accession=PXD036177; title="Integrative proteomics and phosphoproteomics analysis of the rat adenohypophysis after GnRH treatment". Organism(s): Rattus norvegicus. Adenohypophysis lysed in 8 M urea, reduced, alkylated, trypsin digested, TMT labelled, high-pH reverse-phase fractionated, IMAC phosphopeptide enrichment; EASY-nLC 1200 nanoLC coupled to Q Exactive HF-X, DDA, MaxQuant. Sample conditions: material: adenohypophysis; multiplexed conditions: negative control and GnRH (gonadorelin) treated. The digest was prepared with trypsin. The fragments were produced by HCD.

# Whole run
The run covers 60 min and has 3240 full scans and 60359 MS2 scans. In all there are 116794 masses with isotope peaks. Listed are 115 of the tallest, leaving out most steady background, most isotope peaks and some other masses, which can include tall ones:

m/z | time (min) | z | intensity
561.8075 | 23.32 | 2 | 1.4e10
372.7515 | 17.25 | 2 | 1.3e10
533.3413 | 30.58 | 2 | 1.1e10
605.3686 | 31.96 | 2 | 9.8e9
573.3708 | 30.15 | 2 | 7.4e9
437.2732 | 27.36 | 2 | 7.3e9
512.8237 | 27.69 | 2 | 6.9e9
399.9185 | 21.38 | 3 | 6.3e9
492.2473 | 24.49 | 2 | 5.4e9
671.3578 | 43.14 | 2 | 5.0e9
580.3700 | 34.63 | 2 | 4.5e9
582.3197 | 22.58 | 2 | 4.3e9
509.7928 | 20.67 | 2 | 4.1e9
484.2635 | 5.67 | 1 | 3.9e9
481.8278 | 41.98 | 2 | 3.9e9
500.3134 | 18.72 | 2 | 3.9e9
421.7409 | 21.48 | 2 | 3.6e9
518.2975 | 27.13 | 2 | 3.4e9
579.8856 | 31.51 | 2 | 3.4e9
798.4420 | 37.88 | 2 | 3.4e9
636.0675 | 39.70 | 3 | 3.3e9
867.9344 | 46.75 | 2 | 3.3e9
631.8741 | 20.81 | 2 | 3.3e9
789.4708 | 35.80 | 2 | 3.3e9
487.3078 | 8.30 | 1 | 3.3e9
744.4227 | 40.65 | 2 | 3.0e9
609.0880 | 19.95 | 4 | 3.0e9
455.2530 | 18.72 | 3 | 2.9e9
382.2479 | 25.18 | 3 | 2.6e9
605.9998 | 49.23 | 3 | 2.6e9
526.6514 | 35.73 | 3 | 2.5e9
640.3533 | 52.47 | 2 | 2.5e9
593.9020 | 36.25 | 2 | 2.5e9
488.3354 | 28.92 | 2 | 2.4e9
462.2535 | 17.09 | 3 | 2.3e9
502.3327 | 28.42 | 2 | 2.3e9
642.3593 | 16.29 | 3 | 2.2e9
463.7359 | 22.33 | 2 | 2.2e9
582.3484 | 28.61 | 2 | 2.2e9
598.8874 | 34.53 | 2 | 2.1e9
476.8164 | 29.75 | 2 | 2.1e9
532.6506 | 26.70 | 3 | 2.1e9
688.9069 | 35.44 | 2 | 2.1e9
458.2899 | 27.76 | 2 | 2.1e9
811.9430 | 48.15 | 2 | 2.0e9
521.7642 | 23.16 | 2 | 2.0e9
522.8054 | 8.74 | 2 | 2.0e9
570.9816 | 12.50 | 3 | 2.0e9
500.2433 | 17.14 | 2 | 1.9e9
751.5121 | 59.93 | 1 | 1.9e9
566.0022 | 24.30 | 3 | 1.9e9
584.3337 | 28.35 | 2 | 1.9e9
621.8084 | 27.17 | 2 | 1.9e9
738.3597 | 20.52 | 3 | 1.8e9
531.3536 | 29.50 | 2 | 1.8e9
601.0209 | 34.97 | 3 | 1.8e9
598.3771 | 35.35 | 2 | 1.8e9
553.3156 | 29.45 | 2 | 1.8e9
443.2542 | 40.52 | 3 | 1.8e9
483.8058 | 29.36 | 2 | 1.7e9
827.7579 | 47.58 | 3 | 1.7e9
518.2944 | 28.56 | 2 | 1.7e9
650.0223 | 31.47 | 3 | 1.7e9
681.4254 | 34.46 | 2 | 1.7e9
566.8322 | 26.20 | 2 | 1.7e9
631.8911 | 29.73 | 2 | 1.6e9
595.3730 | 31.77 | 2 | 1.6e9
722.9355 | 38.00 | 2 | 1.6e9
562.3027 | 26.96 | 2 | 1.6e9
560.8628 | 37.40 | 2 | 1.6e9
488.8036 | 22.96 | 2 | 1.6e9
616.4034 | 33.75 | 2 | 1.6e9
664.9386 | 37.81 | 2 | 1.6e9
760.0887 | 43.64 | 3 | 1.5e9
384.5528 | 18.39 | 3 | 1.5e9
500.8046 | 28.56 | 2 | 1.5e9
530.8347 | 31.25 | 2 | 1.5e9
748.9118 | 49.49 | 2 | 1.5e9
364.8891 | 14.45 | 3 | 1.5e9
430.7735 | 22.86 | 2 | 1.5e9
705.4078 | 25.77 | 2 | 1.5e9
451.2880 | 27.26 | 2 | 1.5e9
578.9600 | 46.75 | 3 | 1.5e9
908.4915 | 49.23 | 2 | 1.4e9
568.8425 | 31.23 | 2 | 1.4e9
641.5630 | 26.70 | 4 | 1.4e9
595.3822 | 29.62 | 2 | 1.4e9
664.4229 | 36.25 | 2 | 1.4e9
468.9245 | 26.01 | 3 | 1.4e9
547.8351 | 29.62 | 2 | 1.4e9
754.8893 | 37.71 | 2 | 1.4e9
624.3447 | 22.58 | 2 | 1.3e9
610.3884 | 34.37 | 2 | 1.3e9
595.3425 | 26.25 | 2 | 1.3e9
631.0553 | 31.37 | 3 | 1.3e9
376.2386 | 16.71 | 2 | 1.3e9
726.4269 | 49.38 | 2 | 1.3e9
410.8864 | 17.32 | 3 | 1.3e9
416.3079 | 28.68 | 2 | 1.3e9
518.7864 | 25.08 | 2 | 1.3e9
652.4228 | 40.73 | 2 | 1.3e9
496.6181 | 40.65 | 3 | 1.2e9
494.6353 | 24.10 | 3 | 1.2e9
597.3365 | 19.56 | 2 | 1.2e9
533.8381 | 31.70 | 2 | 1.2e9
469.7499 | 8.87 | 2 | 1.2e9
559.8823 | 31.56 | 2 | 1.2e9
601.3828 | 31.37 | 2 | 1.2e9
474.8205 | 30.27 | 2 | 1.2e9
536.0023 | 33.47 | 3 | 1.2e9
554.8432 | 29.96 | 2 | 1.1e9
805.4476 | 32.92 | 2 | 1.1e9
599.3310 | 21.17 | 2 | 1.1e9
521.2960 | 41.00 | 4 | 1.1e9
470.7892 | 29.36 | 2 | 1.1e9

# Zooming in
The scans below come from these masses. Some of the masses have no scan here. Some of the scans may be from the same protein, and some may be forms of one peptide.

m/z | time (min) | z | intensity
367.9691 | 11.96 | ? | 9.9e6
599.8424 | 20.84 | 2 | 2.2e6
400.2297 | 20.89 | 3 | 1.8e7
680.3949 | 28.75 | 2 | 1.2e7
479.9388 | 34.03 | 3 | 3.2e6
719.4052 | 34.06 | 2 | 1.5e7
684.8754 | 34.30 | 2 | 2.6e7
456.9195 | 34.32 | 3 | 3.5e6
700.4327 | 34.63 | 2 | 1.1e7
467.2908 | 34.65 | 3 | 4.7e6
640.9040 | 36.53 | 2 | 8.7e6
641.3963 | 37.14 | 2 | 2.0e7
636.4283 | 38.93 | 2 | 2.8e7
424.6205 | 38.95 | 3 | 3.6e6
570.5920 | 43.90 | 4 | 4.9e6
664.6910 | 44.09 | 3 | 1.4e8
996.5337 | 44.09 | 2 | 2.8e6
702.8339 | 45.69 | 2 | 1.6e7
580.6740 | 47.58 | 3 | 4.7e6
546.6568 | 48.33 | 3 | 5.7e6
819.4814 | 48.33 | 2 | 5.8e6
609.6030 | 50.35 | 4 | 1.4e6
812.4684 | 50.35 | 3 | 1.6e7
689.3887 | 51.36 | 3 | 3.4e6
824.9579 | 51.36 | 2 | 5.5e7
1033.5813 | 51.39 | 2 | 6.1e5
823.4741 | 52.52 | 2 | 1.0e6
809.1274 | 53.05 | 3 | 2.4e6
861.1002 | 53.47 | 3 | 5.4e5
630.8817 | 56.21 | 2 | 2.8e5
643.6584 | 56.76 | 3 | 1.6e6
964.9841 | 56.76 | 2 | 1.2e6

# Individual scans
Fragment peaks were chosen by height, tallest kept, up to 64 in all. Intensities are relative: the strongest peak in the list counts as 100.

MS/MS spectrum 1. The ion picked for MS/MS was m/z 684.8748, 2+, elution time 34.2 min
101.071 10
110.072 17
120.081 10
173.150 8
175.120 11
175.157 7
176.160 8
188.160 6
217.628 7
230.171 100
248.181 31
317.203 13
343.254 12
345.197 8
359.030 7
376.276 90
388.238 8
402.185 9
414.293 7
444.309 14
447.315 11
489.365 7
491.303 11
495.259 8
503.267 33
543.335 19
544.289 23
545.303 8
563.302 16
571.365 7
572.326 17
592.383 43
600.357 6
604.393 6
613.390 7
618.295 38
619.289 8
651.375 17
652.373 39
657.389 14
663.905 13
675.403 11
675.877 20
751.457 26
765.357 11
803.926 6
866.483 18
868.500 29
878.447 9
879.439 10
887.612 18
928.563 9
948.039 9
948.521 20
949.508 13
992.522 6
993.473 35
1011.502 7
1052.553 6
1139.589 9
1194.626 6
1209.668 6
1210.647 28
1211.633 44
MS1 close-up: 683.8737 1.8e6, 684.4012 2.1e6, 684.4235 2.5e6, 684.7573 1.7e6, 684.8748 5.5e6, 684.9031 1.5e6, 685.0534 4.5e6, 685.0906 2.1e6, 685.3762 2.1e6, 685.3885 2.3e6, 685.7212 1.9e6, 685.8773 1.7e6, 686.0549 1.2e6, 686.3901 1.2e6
Assignments:
120.081 → Imm-F
230.171 → intact tag
317.203 → b1
376.276 → y1
388.238 → b2
491.303 → y2
503.267 → b3
604.393 → y3
618.295 → b4
675.877 → prec-H2O²⁺
751.457 → y4
765.357 → b5
866.483 → y5
878.447 → b6
993.473 → b7
1052.553 → y7
Peptide: [TMT6plex]-SADDFIDK[TMT6plex], 0.99
Source protein: Nck-associated protein 1 (Nckap1, P55161)

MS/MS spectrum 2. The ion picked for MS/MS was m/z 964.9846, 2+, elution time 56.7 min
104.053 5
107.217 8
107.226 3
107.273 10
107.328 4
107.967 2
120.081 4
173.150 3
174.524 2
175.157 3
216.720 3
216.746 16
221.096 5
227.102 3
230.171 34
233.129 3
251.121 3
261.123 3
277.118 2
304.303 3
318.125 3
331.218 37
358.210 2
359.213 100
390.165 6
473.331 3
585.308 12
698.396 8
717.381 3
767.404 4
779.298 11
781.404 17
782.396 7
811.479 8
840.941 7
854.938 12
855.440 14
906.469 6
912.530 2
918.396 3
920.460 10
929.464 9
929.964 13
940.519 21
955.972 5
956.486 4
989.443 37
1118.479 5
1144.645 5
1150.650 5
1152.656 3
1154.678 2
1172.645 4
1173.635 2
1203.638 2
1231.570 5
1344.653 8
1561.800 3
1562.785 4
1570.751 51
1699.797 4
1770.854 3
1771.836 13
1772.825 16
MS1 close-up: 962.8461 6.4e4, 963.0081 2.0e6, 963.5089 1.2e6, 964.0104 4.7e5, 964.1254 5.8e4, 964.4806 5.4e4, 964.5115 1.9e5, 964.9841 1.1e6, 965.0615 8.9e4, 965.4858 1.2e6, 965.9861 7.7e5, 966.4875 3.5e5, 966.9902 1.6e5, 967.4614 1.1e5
Assignments:
104.053 → Imm-M
120.081 → Imm-F
221.096 → y2
227.102 → internal PE
230.171 → intact tag
233.129 → internal PY-CO
261.123 → internal PY
331.218 → a1
359.213 → b1
585.308 → b3
698.396 → b4
779.298 → y6
811.479 → b5
912.530 → a6
940.519 → b6
955.972 → prec-H2O²⁺
989.443 → y8
1118.479 → y9
1150.650 → b8
1231.570 → y10
1344.653 → y11
1561.800 → b11
1570.751 → y13
Peptide: [TMT6plex]-EPELLEPIPYEFMA with a sodium ion in place of a proton (+21.982 Da) (unlocalised), 0.90
Source protein: Large ribosomal subunit protein eL21 (LOC134480579, D3ZPN7)

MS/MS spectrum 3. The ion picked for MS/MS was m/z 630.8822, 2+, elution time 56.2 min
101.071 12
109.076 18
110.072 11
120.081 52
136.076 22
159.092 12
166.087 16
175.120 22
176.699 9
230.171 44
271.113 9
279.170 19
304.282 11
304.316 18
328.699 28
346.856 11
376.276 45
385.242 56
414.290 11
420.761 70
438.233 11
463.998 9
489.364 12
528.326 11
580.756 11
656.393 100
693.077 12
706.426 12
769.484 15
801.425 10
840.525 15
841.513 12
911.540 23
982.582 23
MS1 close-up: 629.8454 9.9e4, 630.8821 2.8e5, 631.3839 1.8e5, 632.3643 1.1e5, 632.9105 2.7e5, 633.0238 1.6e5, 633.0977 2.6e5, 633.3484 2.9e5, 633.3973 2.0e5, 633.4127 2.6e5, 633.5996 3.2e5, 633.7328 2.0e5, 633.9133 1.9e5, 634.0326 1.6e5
Assignments:
101.071 → Imm-Q
120.081 → Imm-F
166.087 → y1
230.171 → intact tag
279.170 → y2
414.290 → b2
528.326 → b3
656.393 → b4
769.484 → b5
840.525 → b6
911.540 → b7
982.582 → b8
Peptide: [TMT6plex]-AINQIAAALF, 0.99
Source protein: Nck-associated protein 1 (Nckap1, P55161)

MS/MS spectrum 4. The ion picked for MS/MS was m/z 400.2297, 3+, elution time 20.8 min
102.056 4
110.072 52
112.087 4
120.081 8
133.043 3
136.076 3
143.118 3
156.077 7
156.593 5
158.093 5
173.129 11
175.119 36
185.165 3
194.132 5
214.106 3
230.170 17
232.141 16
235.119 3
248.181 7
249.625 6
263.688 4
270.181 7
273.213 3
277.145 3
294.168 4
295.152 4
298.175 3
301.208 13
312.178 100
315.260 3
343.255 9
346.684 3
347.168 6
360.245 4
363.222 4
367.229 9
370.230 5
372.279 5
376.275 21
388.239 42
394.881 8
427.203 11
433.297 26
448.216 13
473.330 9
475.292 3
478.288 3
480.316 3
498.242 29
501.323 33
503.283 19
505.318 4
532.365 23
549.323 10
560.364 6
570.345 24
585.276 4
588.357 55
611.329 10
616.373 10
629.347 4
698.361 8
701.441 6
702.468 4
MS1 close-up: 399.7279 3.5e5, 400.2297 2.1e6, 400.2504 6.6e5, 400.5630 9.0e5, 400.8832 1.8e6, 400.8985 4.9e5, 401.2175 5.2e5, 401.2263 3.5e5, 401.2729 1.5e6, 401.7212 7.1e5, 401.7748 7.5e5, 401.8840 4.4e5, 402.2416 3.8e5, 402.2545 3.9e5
Assignments:
110.072 → Imm-H
112.087 → Imm-R-NH3
156.593 → y2²⁺
158.093 → y1-NH3
175.119 → y1
214.106 → y3²⁺
230.170 → intact tag
249.625 → y4²⁺
273.213 → a1
294.168 → y2-H2O
295.152 → y2-NH3
301.208 → b1
312.178 → y2
360.245 → a2
370.230 → b2-H2O
388.239 → b2
427.203 → y3
473.330 → a3
498.242 → y4
501.323 → b3
560.364 → a4
570.345 → b4-H2O
588.357 → b4
611.329 → y5
698.361 → y6
701.441 → b5
Peptide: [TMT6plex]-ASLSLADHR, 0.99
Source protein: Nck-associated protein 1 (Nckap1, P55161)

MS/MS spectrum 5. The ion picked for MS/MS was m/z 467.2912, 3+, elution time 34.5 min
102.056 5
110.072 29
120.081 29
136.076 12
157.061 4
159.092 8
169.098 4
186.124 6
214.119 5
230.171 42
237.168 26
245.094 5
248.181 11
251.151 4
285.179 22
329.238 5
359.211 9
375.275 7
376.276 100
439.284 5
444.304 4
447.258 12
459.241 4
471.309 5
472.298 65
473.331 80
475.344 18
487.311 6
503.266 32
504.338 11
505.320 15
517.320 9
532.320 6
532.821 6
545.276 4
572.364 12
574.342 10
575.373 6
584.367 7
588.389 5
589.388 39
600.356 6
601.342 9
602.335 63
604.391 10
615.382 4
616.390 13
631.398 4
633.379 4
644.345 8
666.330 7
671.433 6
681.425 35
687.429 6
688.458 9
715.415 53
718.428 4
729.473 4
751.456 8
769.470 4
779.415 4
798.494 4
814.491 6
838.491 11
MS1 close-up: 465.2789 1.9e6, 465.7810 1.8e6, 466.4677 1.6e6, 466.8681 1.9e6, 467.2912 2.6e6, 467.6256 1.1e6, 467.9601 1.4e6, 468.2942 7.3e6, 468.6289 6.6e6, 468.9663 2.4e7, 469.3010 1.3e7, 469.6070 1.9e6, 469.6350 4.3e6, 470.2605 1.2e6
Assignments:
102.056 → Imm-E
230.171 → intact tag
237.168 → y2²⁺
359.211 → b1
376.276 → y1
444.304 → a2
472.298 → b2
473.331 → y2
631.398 → y4
718.428 → y5
751.456 → b5-H2O
769.470 → b5
814.491 → y6-NH3
838.491 → b6-H2O
Peptide: [TMT6plex]-EIPLSSAPK[TMT6plex], 0.99
Source protein: Protein SYS1 homolog (Sys1, A6JX85)

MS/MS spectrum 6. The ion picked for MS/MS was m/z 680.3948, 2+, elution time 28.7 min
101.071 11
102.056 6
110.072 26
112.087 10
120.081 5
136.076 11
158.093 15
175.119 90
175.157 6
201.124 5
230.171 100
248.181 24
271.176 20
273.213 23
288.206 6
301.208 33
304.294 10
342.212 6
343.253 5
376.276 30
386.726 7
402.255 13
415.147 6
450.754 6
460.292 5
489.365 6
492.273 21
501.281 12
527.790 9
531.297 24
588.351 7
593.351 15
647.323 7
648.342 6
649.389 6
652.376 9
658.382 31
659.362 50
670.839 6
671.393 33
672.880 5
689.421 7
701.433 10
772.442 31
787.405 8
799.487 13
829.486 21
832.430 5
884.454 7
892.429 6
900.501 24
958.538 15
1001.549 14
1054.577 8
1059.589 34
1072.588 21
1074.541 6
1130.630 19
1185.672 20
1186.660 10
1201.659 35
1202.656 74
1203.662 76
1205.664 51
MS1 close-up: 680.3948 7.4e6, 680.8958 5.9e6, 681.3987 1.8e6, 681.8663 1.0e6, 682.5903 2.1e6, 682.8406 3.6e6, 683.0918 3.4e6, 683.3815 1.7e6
Assignments:
101.071 → Imm-Q
102.056 → Imm-E
112.087 → Imm-R-NH3
158.093 → y1-NH3
175.119 → y1
230.171 → intact tag
271.176 → y2-NH3
273.213 → a1
288.206 → y2
301.208 → b1
342.212 → y3-NH3
402.255 → b2
460.292 → y4
531.297 → b3
588.351 → y5
659.362 → b4
671.393 → prec-H2O²⁺
701.433 → y6
772.442 → b5
829.486 → y7
900.501 → b6
958.538 → y8
1001.549 → b7
1054.577 → b8-H2O
1059.589 → y9
1072.588 → b8
1185.672 → b9
Peptide: [TMT6plex]-ATEQLQTALR, 0.99
Source protein: Importin 4 (Predicted), isoform CRA_b (Ipo4, A6KH24)

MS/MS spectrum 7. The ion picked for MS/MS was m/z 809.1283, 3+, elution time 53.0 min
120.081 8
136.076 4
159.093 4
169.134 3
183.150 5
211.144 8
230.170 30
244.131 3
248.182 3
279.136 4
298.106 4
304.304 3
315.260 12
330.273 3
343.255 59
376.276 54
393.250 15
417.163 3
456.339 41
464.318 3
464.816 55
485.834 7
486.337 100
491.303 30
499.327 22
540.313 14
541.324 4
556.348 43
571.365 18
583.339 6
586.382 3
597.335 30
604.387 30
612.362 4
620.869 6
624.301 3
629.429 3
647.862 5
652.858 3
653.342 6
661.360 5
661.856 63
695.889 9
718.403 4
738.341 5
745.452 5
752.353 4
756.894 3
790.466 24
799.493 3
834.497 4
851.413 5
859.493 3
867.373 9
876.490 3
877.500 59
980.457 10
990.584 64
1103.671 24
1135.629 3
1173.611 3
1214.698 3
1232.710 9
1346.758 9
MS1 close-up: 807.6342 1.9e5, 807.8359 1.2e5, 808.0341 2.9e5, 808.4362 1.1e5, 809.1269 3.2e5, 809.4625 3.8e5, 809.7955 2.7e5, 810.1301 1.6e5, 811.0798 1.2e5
Assignments:
159.093 → Imm-W
230.170 → intact tag
315.260 → a1
343.255 → b1
376.276 → y1
456.339 → b2
464.816 → b4²⁺
491.303 → y2
540.313 → b5²⁺
571.365 → b3
586.382 → y3-H2O
597.335 → b6²⁺
604.387 → y3
653.342 → b7-NH3²⁺
661.856 → b7²⁺
718.403 → b8²⁺
790.466 → y4
859.493 → y5-H2O
877.500 → y5
990.584 → y6
1103.671 → y7
1214.698 → y8-H2O
1232.710 → y8
1346.758 → y9
Peptide: [TMT6plex]-ILDK[TMT6plex]C[Trioxidation]NEIISWLDK[TMT6plex], 0.90
Source protein: Heat shock cognate 71 kDa protein (Hspa8, P63018)

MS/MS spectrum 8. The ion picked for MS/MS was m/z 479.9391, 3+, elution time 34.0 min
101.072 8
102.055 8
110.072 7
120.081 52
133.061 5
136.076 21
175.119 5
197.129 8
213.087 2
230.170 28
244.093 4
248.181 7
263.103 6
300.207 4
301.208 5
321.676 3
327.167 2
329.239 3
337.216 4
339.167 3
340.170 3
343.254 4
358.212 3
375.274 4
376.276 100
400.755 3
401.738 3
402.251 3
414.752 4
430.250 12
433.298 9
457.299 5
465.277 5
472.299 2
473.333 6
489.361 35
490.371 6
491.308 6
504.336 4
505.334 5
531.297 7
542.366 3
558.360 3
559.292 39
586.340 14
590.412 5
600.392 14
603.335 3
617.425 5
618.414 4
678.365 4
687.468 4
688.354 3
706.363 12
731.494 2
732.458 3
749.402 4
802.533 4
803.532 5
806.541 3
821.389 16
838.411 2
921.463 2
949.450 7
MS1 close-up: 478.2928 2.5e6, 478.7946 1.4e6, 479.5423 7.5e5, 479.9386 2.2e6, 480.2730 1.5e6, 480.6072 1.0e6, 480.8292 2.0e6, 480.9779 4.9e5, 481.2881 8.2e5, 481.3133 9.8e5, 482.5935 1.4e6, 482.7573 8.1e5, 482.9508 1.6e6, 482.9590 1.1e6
Assignments:
101.072 → Imm-Q
102.055 → Imm-E
120.081 → Imm-F
230.170 → intact tag
244.093 → internal DQ
263.103 → internal FD
301.208 → b1
358.212 → y4-NH3²⁺
376.276 → y1
402.251 → a2
430.250 → b2
489.361 → y2
531.297 → a3
559.292 → b3
600.392 → y3-NH3
617.425 → y3
678.365 → a4
688.354 → b4-H2O
706.363 → b4
821.389 → b5
949.450 → b6
Peptide: [TMT6plex]-AEEFDQIK[TMT6plex], 0.99
Source protein: Activating signal cointegrator 1 complex subunit 3 (Ascc3, F1LPQ2)

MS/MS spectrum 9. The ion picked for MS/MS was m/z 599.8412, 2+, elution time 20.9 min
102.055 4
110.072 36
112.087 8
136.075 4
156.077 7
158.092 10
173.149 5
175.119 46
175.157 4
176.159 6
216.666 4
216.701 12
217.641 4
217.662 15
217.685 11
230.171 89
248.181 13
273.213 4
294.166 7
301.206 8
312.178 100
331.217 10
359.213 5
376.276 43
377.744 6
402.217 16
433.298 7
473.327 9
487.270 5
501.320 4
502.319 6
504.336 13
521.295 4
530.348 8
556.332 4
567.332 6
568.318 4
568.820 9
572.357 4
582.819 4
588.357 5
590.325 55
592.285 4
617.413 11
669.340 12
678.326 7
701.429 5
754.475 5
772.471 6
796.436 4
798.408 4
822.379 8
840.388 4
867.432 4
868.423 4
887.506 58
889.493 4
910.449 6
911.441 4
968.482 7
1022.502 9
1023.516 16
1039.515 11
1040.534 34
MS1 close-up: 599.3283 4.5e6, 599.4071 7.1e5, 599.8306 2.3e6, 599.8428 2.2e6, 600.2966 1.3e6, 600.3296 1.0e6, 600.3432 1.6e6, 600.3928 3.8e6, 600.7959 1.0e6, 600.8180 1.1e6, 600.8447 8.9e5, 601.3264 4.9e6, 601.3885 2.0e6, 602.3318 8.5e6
The same neutral mass as scan 4, in a different charge state and at about the same time. The peaks in common include that scan's b1, b3, b4, b5, y1 and y2.
Assignments:
110.072 → Imm-H
112.087 → Imm-R-NH3
158.092 → y1-NH3
175.119 → y1
230.171 → intact tag
273.213 → a1
294.166 → y2-H2O
301.206 → b1
312.178 → y2
473.327 → a3
501.320 → b3
588.357 → b4
701.429 → b5
754.475 → b6-H2O
772.471 → b6
887.506 → b7
Peptide: [TMT6plex]-ASLSLADHR, 0.99
Source protein: Nck-associated protein 1 (Nckap1, P55161)

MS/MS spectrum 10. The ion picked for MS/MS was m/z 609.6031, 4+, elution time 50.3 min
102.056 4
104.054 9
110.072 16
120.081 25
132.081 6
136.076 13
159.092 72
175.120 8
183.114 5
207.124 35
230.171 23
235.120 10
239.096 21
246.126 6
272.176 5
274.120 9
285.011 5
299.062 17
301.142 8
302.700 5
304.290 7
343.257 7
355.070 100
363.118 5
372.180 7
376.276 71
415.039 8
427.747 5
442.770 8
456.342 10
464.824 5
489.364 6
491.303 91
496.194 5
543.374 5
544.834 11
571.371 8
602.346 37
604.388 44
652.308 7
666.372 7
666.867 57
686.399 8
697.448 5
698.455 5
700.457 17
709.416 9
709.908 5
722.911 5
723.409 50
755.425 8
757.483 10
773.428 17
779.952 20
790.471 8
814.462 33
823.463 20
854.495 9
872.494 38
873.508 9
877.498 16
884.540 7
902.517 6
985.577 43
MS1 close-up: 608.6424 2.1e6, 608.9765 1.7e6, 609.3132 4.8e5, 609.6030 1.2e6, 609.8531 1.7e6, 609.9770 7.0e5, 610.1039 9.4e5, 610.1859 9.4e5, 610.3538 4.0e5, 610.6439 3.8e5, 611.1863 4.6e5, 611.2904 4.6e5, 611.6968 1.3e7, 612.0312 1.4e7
Relative to scan 7, the neutral mass is about 10.02 Da heavier. Recurring here: that scan's b2, b3, b4²⁺, y1, y2, y3, y4 and y5. Shifted by that mass, divided by the ion's charge: scan 7's b6²⁺ to 602.346, b7²⁺ to 666.867, b8²⁺ to 723.409.
Assignments:
102.056 → Imm-E
159.092 → Imm-W
230.171 → intact tag
246.126 → internal SW-CO
274.120 → internal SW
302.700 → y3²⁺
343.257 → b1
376.276 → y1
456.342 → b2
464.824 → b4²⁺
491.303 → y2
543.374 → a3
544.834 → b5²⁺
571.371 → b3
602.346 → b6²⁺
604.388 → y3
666.867 → b7²⁺
723.409 → b8²⁺
773.428 → y4-NH3
779.952 → b9²⁺
790.471 → y4
814.462 → b10-H2O²⁺
823.463 → b10²⁺
877.498 → y5
Peptide: [TMT6plex]-ILDK[TMT6plex]C[Carbamidomethyl]N[Deamidated]EIISWLDK[TMT6plex], 0.99
Source protein: Heat shock cognate 71 kDa protein (Hspa8, P63018)

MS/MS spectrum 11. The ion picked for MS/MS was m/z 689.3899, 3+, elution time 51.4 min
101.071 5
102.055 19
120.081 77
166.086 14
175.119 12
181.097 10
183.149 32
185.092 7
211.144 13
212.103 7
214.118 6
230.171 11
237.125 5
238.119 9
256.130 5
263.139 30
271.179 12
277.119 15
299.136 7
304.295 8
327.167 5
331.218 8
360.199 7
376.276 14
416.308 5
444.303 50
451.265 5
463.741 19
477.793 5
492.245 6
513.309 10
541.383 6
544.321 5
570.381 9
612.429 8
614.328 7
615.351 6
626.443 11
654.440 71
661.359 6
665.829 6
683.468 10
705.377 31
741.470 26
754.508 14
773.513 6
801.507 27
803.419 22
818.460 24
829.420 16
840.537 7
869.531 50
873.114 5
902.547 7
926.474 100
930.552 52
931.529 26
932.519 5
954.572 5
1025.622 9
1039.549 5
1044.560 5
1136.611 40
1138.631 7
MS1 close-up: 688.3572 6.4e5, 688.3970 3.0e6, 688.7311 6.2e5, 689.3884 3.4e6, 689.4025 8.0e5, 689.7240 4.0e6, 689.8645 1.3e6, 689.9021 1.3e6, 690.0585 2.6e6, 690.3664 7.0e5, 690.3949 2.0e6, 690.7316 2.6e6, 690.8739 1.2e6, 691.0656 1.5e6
Assignments:
101.071 → Imm-Q
102.055 → Imm-E
120.081 → Imm-F
175.119 → y1
183.149 → internal IP-CO
185.092 → internal PS
211.144 → internal IP
230.171 → intact tag
271.179 → y2-NH3
277.119 → internal FE
331.218 → b1
416.308 → a2
444.303 → b2
451.265 → y3
463.741 → y7²⁺
614.328 → y4
626.443 → a4
654.440 → b4
773.513 → a5
801.507 → b5
803.419 → y13-NH3²⁺
829.420 → y6
926.474 → y7
930.552 → b6
1039.549 → y8
1136.611 → y9
Peptide: [TMT6plex]-TIPIFEPLPSQYYIR, 0.99
Source protein: Activating signal cointegrator 1 complex subunit 3 (Ascc3, F1LPQ2)

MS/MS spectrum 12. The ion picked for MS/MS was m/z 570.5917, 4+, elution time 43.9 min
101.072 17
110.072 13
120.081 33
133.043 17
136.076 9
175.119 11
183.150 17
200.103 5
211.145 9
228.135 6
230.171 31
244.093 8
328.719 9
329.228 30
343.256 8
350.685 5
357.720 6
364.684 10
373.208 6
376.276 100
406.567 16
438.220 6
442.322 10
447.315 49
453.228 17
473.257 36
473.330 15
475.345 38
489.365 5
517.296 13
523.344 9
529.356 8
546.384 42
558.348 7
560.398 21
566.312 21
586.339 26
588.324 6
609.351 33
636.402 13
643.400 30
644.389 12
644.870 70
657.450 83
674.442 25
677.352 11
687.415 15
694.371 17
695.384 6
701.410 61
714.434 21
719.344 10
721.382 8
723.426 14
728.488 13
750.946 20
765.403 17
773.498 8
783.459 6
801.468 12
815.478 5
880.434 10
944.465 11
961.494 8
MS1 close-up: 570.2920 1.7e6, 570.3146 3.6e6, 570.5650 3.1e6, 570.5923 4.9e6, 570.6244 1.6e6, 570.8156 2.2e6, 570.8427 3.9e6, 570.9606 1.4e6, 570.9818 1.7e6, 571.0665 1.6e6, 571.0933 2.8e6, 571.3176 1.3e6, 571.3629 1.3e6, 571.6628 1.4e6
Assignments:
101.072 → Imm-Q
230.171 → intact tag
376.276 → y1
489.365 → y2
558.348 → b3
609.351 → y9-H2O²⁺
636.402 → y3
714.434 → b9²⁺
723.426 → y4
Peptide: [TMT6plex]-NITEK[TMT6plex]AQALESM[Oxidation]LK[TMT6plex], 0.30; else another sequence or form, 0.70
Source protein: Ankyrin repeat and EF-hand domain containing 1 (Ankef1, D4A9E7), if the peptide is right

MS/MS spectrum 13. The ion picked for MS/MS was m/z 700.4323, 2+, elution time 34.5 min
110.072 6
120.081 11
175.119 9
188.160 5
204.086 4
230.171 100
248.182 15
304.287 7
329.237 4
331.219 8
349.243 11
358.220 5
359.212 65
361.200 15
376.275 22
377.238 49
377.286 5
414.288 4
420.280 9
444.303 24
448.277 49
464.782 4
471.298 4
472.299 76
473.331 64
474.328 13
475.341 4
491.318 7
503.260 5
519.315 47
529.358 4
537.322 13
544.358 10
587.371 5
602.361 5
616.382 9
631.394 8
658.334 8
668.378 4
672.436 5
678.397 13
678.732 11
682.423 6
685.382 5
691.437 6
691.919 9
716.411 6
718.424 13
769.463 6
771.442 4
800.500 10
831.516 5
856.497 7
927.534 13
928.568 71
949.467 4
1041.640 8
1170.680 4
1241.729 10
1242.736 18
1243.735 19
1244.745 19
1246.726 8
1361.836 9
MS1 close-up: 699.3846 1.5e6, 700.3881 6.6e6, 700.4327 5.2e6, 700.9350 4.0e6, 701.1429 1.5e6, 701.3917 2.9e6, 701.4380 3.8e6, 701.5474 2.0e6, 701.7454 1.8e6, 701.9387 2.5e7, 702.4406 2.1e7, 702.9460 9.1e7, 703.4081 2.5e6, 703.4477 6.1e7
The same neutral mass as scan 5, at another charge and at about the same time. Recurring here: that scan's b1, b2, b5, y1, y2, y4 and y5.
Assignments:
230.171 → intact tag
331.219 → a1
359.212 → b1
376.275 → y1
444.303 → a2
464.782 → y7²⁺
472.299 → b2
473.331 → y2
544.358 → y3
631.394 → y4
682.423 → b4
691.437 → prec-H2O²⁺
691.919 → prec-NH3²⁺
718.424 → y5
769.463 → b5
831.516 → y6
856.497 → b6
927.534 → b7
928.568 → y7
1041.640 → y8
Peptide: [TMT6plex]-EIPLSSAPK[TMT6plex], 0.99
Source protein: Protein SYS1 homolog (Sys1, A6JX85)

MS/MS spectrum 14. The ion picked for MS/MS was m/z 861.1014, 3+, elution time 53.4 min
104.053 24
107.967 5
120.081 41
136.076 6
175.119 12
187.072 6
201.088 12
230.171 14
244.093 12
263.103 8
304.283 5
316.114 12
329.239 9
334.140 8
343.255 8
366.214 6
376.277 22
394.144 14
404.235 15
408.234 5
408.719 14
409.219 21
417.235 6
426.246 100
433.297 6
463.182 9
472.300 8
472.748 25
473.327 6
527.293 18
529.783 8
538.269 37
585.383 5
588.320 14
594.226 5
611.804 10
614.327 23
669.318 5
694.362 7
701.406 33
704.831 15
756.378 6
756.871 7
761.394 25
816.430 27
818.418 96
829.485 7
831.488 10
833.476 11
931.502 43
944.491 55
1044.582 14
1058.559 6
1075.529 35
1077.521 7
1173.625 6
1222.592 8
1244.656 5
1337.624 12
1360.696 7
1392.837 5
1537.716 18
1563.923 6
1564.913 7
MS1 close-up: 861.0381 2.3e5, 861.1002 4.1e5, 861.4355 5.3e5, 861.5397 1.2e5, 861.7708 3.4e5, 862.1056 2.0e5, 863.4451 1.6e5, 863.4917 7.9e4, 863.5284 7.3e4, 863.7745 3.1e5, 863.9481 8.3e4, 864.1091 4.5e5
Assignments:
104.053 → Imm-M
120.081 → Imm-F
175.119 → y1
187.072 → internal DA
201.088 → internal AE
230.171 → intact tag
244.093 → internal DQ
263.103 → internal FD
316.114 → internal DAE
334.140 → internal FDA
394.144 → internal MFD
404.235 → b2
408.234 → y4-H2O
409.219 → y4-NH3
426.246 → y4
463.182 → internal FDAE
527.293 → y5
588.320 → b4
614.327 → y6
701.406 → b5
761.394 → y7
816.430 → b6
818.418 → y8
931.502 → y9
944.491 → b7
1044.582 → y10
1075.529 → b8
1173.625 → y11
1222.592 → b9
1244.656 → y12
1337.624 → b10
1537.716 → b12
Peptide: [TMT6plex]-SSPSLDQMFDAEILGFSTPPGR, 0.99
Source protein: Protein SYS1 homolog (Sys1, A6JX85)

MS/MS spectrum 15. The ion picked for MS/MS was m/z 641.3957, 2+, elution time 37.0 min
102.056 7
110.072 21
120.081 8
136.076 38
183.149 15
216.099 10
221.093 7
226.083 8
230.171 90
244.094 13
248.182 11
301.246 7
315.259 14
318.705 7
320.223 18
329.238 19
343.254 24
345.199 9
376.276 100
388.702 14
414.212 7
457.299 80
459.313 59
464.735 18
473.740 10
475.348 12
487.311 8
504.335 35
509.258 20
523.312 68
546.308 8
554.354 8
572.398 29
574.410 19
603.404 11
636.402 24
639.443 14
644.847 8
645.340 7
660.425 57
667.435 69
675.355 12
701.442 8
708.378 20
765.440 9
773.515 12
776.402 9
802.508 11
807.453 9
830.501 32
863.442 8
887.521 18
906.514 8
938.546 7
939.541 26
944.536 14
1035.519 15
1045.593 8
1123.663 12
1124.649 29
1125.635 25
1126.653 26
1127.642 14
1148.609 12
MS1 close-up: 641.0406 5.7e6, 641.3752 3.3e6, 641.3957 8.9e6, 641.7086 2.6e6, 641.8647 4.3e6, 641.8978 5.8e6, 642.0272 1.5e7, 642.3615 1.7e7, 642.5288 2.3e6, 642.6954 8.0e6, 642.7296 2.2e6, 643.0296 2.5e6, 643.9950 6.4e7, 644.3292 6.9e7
Assignments:
136.076 → Imm-Y
230.171 → intact tag
315.259 → a1
343.254 → b1
376.276 → y1
475.348 → y2
574.410 → y3
708.378 → b4
807.453 → b5
906.514 → b6
939.541 → y6
Peptide: [TMT6plex]-ISYDVVK[TMT6plex], 0.95
Source protein: Coatomer subunit gamma-2 (Copg2, D4ABY2)
Probably mixed in: [TMT6plex]-VQPIYGGTNEIM[Oxidation]K[TMT6plex]/3 at m/z 642.03, with b2 457.299, y2 523.312, b3 554.354, b4 667.435, y4 765.440, b5 830.501, b6 887.521, b7 944.536, b8 1045.593

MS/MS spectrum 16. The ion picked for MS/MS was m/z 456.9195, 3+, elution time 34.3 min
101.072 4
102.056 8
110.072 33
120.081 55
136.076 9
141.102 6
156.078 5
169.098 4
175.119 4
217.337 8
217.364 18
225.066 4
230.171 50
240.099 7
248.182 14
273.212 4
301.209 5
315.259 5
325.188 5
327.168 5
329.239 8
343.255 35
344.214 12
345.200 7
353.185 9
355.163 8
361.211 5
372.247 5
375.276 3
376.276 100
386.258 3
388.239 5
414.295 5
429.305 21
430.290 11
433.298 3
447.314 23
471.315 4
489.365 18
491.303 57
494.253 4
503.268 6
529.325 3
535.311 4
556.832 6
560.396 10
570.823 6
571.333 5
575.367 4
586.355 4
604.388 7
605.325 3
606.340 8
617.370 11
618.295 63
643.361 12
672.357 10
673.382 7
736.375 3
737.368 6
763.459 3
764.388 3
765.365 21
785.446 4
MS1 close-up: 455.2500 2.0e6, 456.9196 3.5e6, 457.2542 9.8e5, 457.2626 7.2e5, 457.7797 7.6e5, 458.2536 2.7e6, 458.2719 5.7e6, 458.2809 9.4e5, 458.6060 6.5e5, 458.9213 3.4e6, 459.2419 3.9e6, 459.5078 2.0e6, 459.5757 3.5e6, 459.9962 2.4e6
Same neutral mass as scan 1, at another charge and at about the same time. The peaks in common include that scan's b2, b3, b4, b5, y1, y2 and y3.
Assignments:
120.081 → Imm-F
230.171 → intact tag
376.276 → y1
388.239 → b2
491.303 → y2
503.268 → b3
604.388 → y3
618.295 → b4
737.368 → a5
765.365 → b5
Peptide: [TMT6plex]-SADDFIDK[TMT6plex], 0.98
Source protein: Nck-associated protein 1 (Nckap1, P55161)

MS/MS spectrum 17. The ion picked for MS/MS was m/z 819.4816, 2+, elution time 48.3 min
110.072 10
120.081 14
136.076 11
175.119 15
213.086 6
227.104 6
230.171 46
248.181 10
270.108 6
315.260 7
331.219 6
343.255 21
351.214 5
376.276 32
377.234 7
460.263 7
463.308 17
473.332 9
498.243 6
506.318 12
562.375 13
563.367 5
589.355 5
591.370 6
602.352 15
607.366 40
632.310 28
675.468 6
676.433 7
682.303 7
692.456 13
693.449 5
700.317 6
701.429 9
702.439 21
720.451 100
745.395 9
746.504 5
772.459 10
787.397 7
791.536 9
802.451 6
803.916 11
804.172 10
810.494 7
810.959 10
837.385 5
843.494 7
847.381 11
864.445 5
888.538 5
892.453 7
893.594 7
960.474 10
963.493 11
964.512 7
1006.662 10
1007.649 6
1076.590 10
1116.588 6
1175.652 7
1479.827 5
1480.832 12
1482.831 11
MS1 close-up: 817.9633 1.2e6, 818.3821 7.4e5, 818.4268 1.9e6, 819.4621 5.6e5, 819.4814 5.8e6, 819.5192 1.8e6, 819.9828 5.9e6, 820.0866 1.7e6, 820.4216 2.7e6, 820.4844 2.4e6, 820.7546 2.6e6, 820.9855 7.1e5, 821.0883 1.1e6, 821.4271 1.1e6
Assignments:
120.081 → Imm-F
230.171 → intact tag
331.219 → b1
376.276 → y1
460.263 → b2
463.308 → y2
562.375 → y3
632.310 → b4
675.468 → y4
745.395 → b5
746.504 → y5
810.959 → prec-NH3²⁺
892.453 → b6
963.493 → b7
1006.662 → y7
1076.590 → b8
1175.652 → b9
Peptide: [TMT6plex]-TEGDIFAIVSK[TMT6plex], 0.99
Source protein: Activating signal cointegrator 1 complex subunit 3 (Ascc3, F1LPQ2)

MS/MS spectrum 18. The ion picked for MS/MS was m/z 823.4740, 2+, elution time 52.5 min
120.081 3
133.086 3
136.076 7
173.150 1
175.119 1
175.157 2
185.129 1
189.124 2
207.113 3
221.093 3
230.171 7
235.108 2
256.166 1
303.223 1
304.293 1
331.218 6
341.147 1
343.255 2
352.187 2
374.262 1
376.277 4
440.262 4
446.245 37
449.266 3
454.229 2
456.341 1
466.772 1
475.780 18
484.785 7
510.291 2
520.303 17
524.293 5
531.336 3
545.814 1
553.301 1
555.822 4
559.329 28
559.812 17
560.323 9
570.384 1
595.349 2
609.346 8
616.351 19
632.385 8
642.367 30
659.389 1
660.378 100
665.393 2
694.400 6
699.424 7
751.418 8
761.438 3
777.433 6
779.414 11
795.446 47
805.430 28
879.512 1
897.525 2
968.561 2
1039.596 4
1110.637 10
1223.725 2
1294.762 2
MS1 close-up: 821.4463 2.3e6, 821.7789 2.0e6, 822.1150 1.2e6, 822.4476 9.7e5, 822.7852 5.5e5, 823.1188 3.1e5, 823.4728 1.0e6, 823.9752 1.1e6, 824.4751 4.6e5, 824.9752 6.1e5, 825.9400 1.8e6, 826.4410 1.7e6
Assignments:
136.076 → Imm-Y
189.124 → y2
230.171 → intact tag
343.255 → b1
352.187 → y3
456.341 → b2
570.384 → b3
699.424 → b4
879.512 → b6-H2O
897.525 → b6
968.561 → b7
1039.596 → b8
1110.637 → b9
1223.725 → b10
1294.762 → b11
Peptide: [TMT6plex]-IINEPTAAAIAYGL, 0.90
Source protein: Heat shock cognate 71 kDa protein (Hspa8, P63018) (or a close relative)

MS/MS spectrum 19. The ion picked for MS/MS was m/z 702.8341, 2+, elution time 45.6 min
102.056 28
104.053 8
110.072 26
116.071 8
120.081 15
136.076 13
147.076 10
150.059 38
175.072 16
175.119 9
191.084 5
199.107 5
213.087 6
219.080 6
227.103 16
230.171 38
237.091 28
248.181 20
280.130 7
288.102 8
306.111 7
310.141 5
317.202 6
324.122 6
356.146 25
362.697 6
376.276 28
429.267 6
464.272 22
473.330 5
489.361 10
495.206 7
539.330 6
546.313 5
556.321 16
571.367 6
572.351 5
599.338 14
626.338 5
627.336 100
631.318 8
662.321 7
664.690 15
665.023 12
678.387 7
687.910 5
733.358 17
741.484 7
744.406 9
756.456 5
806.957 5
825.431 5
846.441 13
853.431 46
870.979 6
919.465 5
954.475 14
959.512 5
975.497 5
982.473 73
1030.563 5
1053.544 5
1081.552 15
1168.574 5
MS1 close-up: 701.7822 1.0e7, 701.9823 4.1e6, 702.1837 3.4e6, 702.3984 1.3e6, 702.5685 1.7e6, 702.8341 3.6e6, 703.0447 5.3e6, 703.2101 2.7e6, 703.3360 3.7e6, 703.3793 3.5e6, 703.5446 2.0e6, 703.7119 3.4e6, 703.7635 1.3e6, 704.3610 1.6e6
Assignments:
102.056 → Imm-E
104.053 → Imm-M
120.081 → Imm-F
136.076 → Imm-Y
147.076 → internal SS-CO
150.059 → y1
175.072 → internal SS
199.107 → internal PE-CO
219.080 → y2-H2O
227.103 → internal PE
230.171 → intact tag
237.091 → y2
306.111 → y3-H2O
317.202 → b1
324.122 → y3
356.146 → internal PEE
464.272 → b2
599.338 → a3
627.336 → b3
825.431 → a5
853.431 → b5
954.475 → a6
982.473 → b6
1053.544 → a7
1081.552 → b7
1168.574 → b8
Peptide: [TMT6plex]-SFYPEEVSSM, 0.99
Source protein: Heat shock cognate 71 kDa protein (Hspa8, P63018)

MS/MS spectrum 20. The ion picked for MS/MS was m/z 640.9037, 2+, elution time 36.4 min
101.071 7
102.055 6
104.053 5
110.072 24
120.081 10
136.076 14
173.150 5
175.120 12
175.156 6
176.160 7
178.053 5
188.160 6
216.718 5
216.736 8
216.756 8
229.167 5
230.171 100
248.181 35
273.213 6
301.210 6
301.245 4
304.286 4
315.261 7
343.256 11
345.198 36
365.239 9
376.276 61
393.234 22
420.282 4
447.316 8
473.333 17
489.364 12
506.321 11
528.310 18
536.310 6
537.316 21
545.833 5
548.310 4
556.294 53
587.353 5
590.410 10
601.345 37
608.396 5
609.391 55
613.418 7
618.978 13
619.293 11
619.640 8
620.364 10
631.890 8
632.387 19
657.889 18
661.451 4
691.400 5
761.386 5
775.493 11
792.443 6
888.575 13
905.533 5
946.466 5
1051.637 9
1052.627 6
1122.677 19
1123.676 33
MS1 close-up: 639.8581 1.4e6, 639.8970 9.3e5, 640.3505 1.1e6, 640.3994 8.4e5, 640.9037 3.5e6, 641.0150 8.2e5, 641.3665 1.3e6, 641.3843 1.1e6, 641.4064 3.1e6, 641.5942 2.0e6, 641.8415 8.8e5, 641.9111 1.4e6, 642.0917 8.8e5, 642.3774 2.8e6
Assignments:
136.076 → Imm-Y
230.171 → intact tag
365.239 → a1
376.276 → y1
393.234 → b1
489.364 → y2
506.321 → b2
590.410 → y3
620.364 → b3
631.890 → prec-H2O²⁺
632.387 → prec-NH3²⁺
661.451 → y4
691.400 → b4
775.493 → y5
792.443 → b5
888.575 → y6
905.533 → b6
Peptide: [TMT6plex]-YLNATLK[TMT6plex], 0.99
Source protein: Activating signal cointegrator 1 complex subunit 3 (Ascc3, F1LPQ2)

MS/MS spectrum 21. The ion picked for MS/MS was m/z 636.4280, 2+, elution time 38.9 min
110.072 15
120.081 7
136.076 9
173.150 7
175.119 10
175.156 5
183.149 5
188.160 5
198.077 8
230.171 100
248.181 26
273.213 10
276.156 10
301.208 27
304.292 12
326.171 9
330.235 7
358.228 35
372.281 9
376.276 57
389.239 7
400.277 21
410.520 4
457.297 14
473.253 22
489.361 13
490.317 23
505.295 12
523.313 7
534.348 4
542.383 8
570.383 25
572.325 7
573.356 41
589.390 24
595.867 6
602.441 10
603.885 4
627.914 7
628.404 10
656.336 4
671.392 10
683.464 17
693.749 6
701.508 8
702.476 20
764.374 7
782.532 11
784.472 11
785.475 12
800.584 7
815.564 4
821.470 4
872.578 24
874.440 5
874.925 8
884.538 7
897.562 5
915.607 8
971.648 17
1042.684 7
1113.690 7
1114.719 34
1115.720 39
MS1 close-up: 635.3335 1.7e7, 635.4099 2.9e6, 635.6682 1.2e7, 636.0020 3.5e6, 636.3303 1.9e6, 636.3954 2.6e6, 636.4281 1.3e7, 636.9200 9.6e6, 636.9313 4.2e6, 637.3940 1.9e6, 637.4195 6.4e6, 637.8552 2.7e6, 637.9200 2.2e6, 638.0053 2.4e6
Assignments:
230.171 → intact tag
273.213 → a1
301.208 → b1
372.281 → a2
376.276 → y1
400.277 → b2
457.297 → b3
490.317 → y2
570.383 → b4
589.390 → y3
627.914 → prec-NH3²⁺
683.464 → b5
702.476 → y4
782.532 → b6
815.564 → y5
872.578 → y6
971.648 → y7
Peptide: [TMT6plex]-AVGIIVNK[TMT6plex], 0.99
Source protein: Large ribosomal subunit protein eL21 (LOC134480579, D3ZPN7)

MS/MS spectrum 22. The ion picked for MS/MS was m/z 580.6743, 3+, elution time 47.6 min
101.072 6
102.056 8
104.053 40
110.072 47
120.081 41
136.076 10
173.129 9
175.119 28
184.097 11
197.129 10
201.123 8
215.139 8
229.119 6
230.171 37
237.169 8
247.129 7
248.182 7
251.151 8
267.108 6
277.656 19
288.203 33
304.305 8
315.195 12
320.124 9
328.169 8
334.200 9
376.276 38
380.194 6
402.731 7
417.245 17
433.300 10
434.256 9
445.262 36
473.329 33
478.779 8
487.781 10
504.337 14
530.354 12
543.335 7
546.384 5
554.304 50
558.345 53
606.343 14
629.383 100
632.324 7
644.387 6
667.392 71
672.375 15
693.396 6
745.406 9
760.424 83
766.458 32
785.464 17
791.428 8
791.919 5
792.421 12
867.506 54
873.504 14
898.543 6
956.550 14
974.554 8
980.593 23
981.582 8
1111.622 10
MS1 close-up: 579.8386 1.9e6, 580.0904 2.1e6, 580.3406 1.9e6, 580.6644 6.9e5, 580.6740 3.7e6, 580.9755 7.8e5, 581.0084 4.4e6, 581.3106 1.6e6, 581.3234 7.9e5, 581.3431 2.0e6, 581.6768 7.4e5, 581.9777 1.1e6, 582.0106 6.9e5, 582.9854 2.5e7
Assignments:
102.056 → Imm-E
104.053 → Imm-M
110.072 → Imm-H
173.129 → internal TV-CO
175.119 → y1
197.129 → internal LT-H2O
201.123 → internal TV
215.139 → internal LT
230.171 → intact tag
251.151 → internal LH
267.108 → internal HE
277.656 → y4²⁺
288.203 → y2
334.200 → y5²⁺
380.194 → internal LHE
417.245 → y3
434.256 → y7²⁺
445.262 → b2
530.354 → a3
554.304 → y4
558.345 → b3
629.383 → b4
667.392 → y5
760.424 → b5
766.458 → y6
867.506 → y7
873.504 → b6
956.550 → b7-H2O
974.554 → b7
980.593 → y8
1111.622 → y9
Peptide: [TMT6plex]-TNIAMLTVLHEIR, 0.99
Source protein: Activating signal cointegrator 1 complex subunit 3 (Ascc3, F1LPQ2)

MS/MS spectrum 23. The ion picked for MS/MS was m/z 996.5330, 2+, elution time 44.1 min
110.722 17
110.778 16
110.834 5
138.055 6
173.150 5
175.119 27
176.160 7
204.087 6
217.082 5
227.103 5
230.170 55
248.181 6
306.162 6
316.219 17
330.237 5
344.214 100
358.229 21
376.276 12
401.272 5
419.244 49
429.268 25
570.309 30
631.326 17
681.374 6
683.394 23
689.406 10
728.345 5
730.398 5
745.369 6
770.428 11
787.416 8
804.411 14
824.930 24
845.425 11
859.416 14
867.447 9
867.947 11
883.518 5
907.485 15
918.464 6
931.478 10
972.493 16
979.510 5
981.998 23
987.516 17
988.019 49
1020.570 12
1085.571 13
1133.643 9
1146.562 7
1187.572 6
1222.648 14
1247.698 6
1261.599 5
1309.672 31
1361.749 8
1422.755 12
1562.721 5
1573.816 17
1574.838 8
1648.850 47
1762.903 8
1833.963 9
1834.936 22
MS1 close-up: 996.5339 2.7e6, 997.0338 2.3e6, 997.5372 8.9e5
Assignments:
175.119 → y1
227.103 → internal PE
230.170 → intact tag
306.162 → y2
316.219 → a1
344.214 → b1
419.244 → y3
570.309 → b3
631.326 → y5
681.374 → b10²⁺
683.394 → b4
728.345 → y6-NH3
745.369 → y6
770.428 → b5
787.416 → b12²⁺
824.930 → y14²⁺
859.416 → y7
907.485 → b6
972.493 → y8
988.019 → prec-NH3²⁺
1020.570 → b7
1085.571 → y9
1222.648 → y10
1247.698 → b9
1309.672 → y11
1361.749 → b10
1422.755 → y12
1573.816 → b12
1648.850 → y14
Peptide: [TMT6plex]-NPEISHLLNNPDIMR, 0.99
Source protein: Ubiquilin 2 (Ubqln2, D4AA63)

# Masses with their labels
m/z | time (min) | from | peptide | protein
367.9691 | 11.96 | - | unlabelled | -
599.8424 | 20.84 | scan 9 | [TMT6plex]-ASLSLADHR | Nckap1
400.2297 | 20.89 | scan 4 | [TMT6plex]-ASLSLADHR | Nckap1
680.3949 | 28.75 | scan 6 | [TMT6plex]-ATEQLQTALR | Ipo4
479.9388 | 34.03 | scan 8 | [TMT6plex]-AEEFDQIK[TMT6plex] | Ascc3
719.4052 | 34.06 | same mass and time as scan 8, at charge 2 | [TMT6plex]-AEEFDQIK[TMT6plex] | Ascc3
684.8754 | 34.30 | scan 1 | [TMT6plex]-SADDFIDK[TMT6plex] | Nckap1
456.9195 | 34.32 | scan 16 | [TMT6plex]-SADDFIDK[TMT6plex] | Nckap1
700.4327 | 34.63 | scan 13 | [TMT6plex]-EIPLSSAPK[TMT6plex] | Sys1
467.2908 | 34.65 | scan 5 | [TMT6plex]-EIPLSSAPK[TMT6plex] | Sys1
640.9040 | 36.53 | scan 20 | [TMT6plex]-YLNATLK[TMT6plex] | Ascc3
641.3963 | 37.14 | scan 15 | [TMT6plex]-ISYDVVK[TMT6plex] | Copg2
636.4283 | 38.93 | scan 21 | [TMT6plex]-AVGIIVNK[TMT6plex] | Large ribosomal subunit protein eL21 (D3ZPN7)
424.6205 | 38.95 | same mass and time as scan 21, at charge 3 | [TMT6plex]-AVGIIVNK[TMT6plex] | Large ribosomal subunit protein eL21 (D3ZPN7)
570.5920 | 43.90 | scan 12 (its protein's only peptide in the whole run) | [TMT6plex]-NITEK[TMT6plex]AQALESM[Oxidation]LK[TMT6plex] (only a guess) | Ankef1, if the peptide is right (rests on one peptide)
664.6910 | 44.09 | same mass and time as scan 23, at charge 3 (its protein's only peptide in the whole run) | [TMT6plex]-NPEISHLLNNPDIMR | Ubqln2 (rests on one peptide)
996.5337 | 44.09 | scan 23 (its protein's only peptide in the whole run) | [TMT6plex]-NPEISHLLNNPDIMR | Ubqln2 (rests on one peptide)
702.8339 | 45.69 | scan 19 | [TMT6plex]-SFYPEEVSSM | Hspa8
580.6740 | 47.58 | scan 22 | [TMT6plex]-TNIAMLTVLHEIR | Ascc3
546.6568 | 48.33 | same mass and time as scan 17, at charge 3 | [TMT6plex]-TEGDIFAIVSK[TMT6plex] | Ascc3
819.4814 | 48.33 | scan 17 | [TMT6plex]-TEGDIFAIVSK[TMT6plex] | Ascc3
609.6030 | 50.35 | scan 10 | [TMT6plex]-ILDK[TMT6plex]C[Carbamidomethyl]N[Deamidated]EIISWLDK[TMT6plex] | Hspa8
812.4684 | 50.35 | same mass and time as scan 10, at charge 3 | [TMT6plex]-ILDK[TMT6plex]C[Carbamidomethyl]N[Deamidated]EIISWLDK[TMT6plex] | Hspa8
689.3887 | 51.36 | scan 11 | [TMT6plex]-TIPIFEPLPSQYYIR | Ascc3
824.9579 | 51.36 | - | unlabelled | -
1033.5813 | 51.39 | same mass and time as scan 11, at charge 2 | [TMT6plex]-TIPIFEPLPSQYYIR | Ascc3
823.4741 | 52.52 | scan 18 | [TMT6plex]-IINEPTAAAIAYGL | Hspa8 (or a close relative)
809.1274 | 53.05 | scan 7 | [TMT6plex]-ILDK[TMT6plex]C[Trioxidation]NEIISWLDK[TMT6plex] | Hspa8
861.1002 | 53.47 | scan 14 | [TMT6plex]-SSPSLDQMFDAEILGFSTPPGR | Sys1
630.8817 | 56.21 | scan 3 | [TMT6plex]-AINQIAAALF | Nckap1
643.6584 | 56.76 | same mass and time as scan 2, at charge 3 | [TMT6plex]-EPELLEPIPYEFMA + a sodium ion in place of a proton (+21.982 Da) (site open) | Large ribosomal subunit protein eL21 (D3ZPN7)
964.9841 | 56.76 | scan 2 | [TMT6plex]-EPELLEPIPYEFMA with a sodium ion in place of a proton (+21.982 Da) (unlocalised) | Large ribosomal subunit protein eL21 (D3ZPN7)

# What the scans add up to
- Scans 1, 3, 4, 9 and 16: 3 peptides of Nck-associated protein 1 (Nckap1, P55161). These scans cover residues 396-403, 502-510 and 1035-1044 of its 1128 residues.
- Scans 2 and 21: 2 peptides of Large ribosomal subunit protein eL21 (LOC134480579, D3ZPN7). These scans cover residues 71-78 and 147-160 of its 160 residues.
- Scans 5, 13 and 14: 2 peptides of Protein SYS1 homolog (Sys1, A6JX85). These scans cover residues 43-64 and 145-153 of its 156 residues.
- Scans 7, 10, 18 and 19: 3 peptides of Heat shock cognate 71 kDa protein (Hspa8, P63018). These scans cover residues 113-122, 172-185 and 570-583 of its 646 residues. 1 of the peptides could also come from a close relative.
- Scans 8, 11, 17, 20 and 22: 5 peptides of Activating signal cointegrator 1 complex subunit 3 (Ascc3, F1LPQ2). These scans cover residues 230-236, 507-519, 1008-1026 and 1257-1271 of its 2197 residues.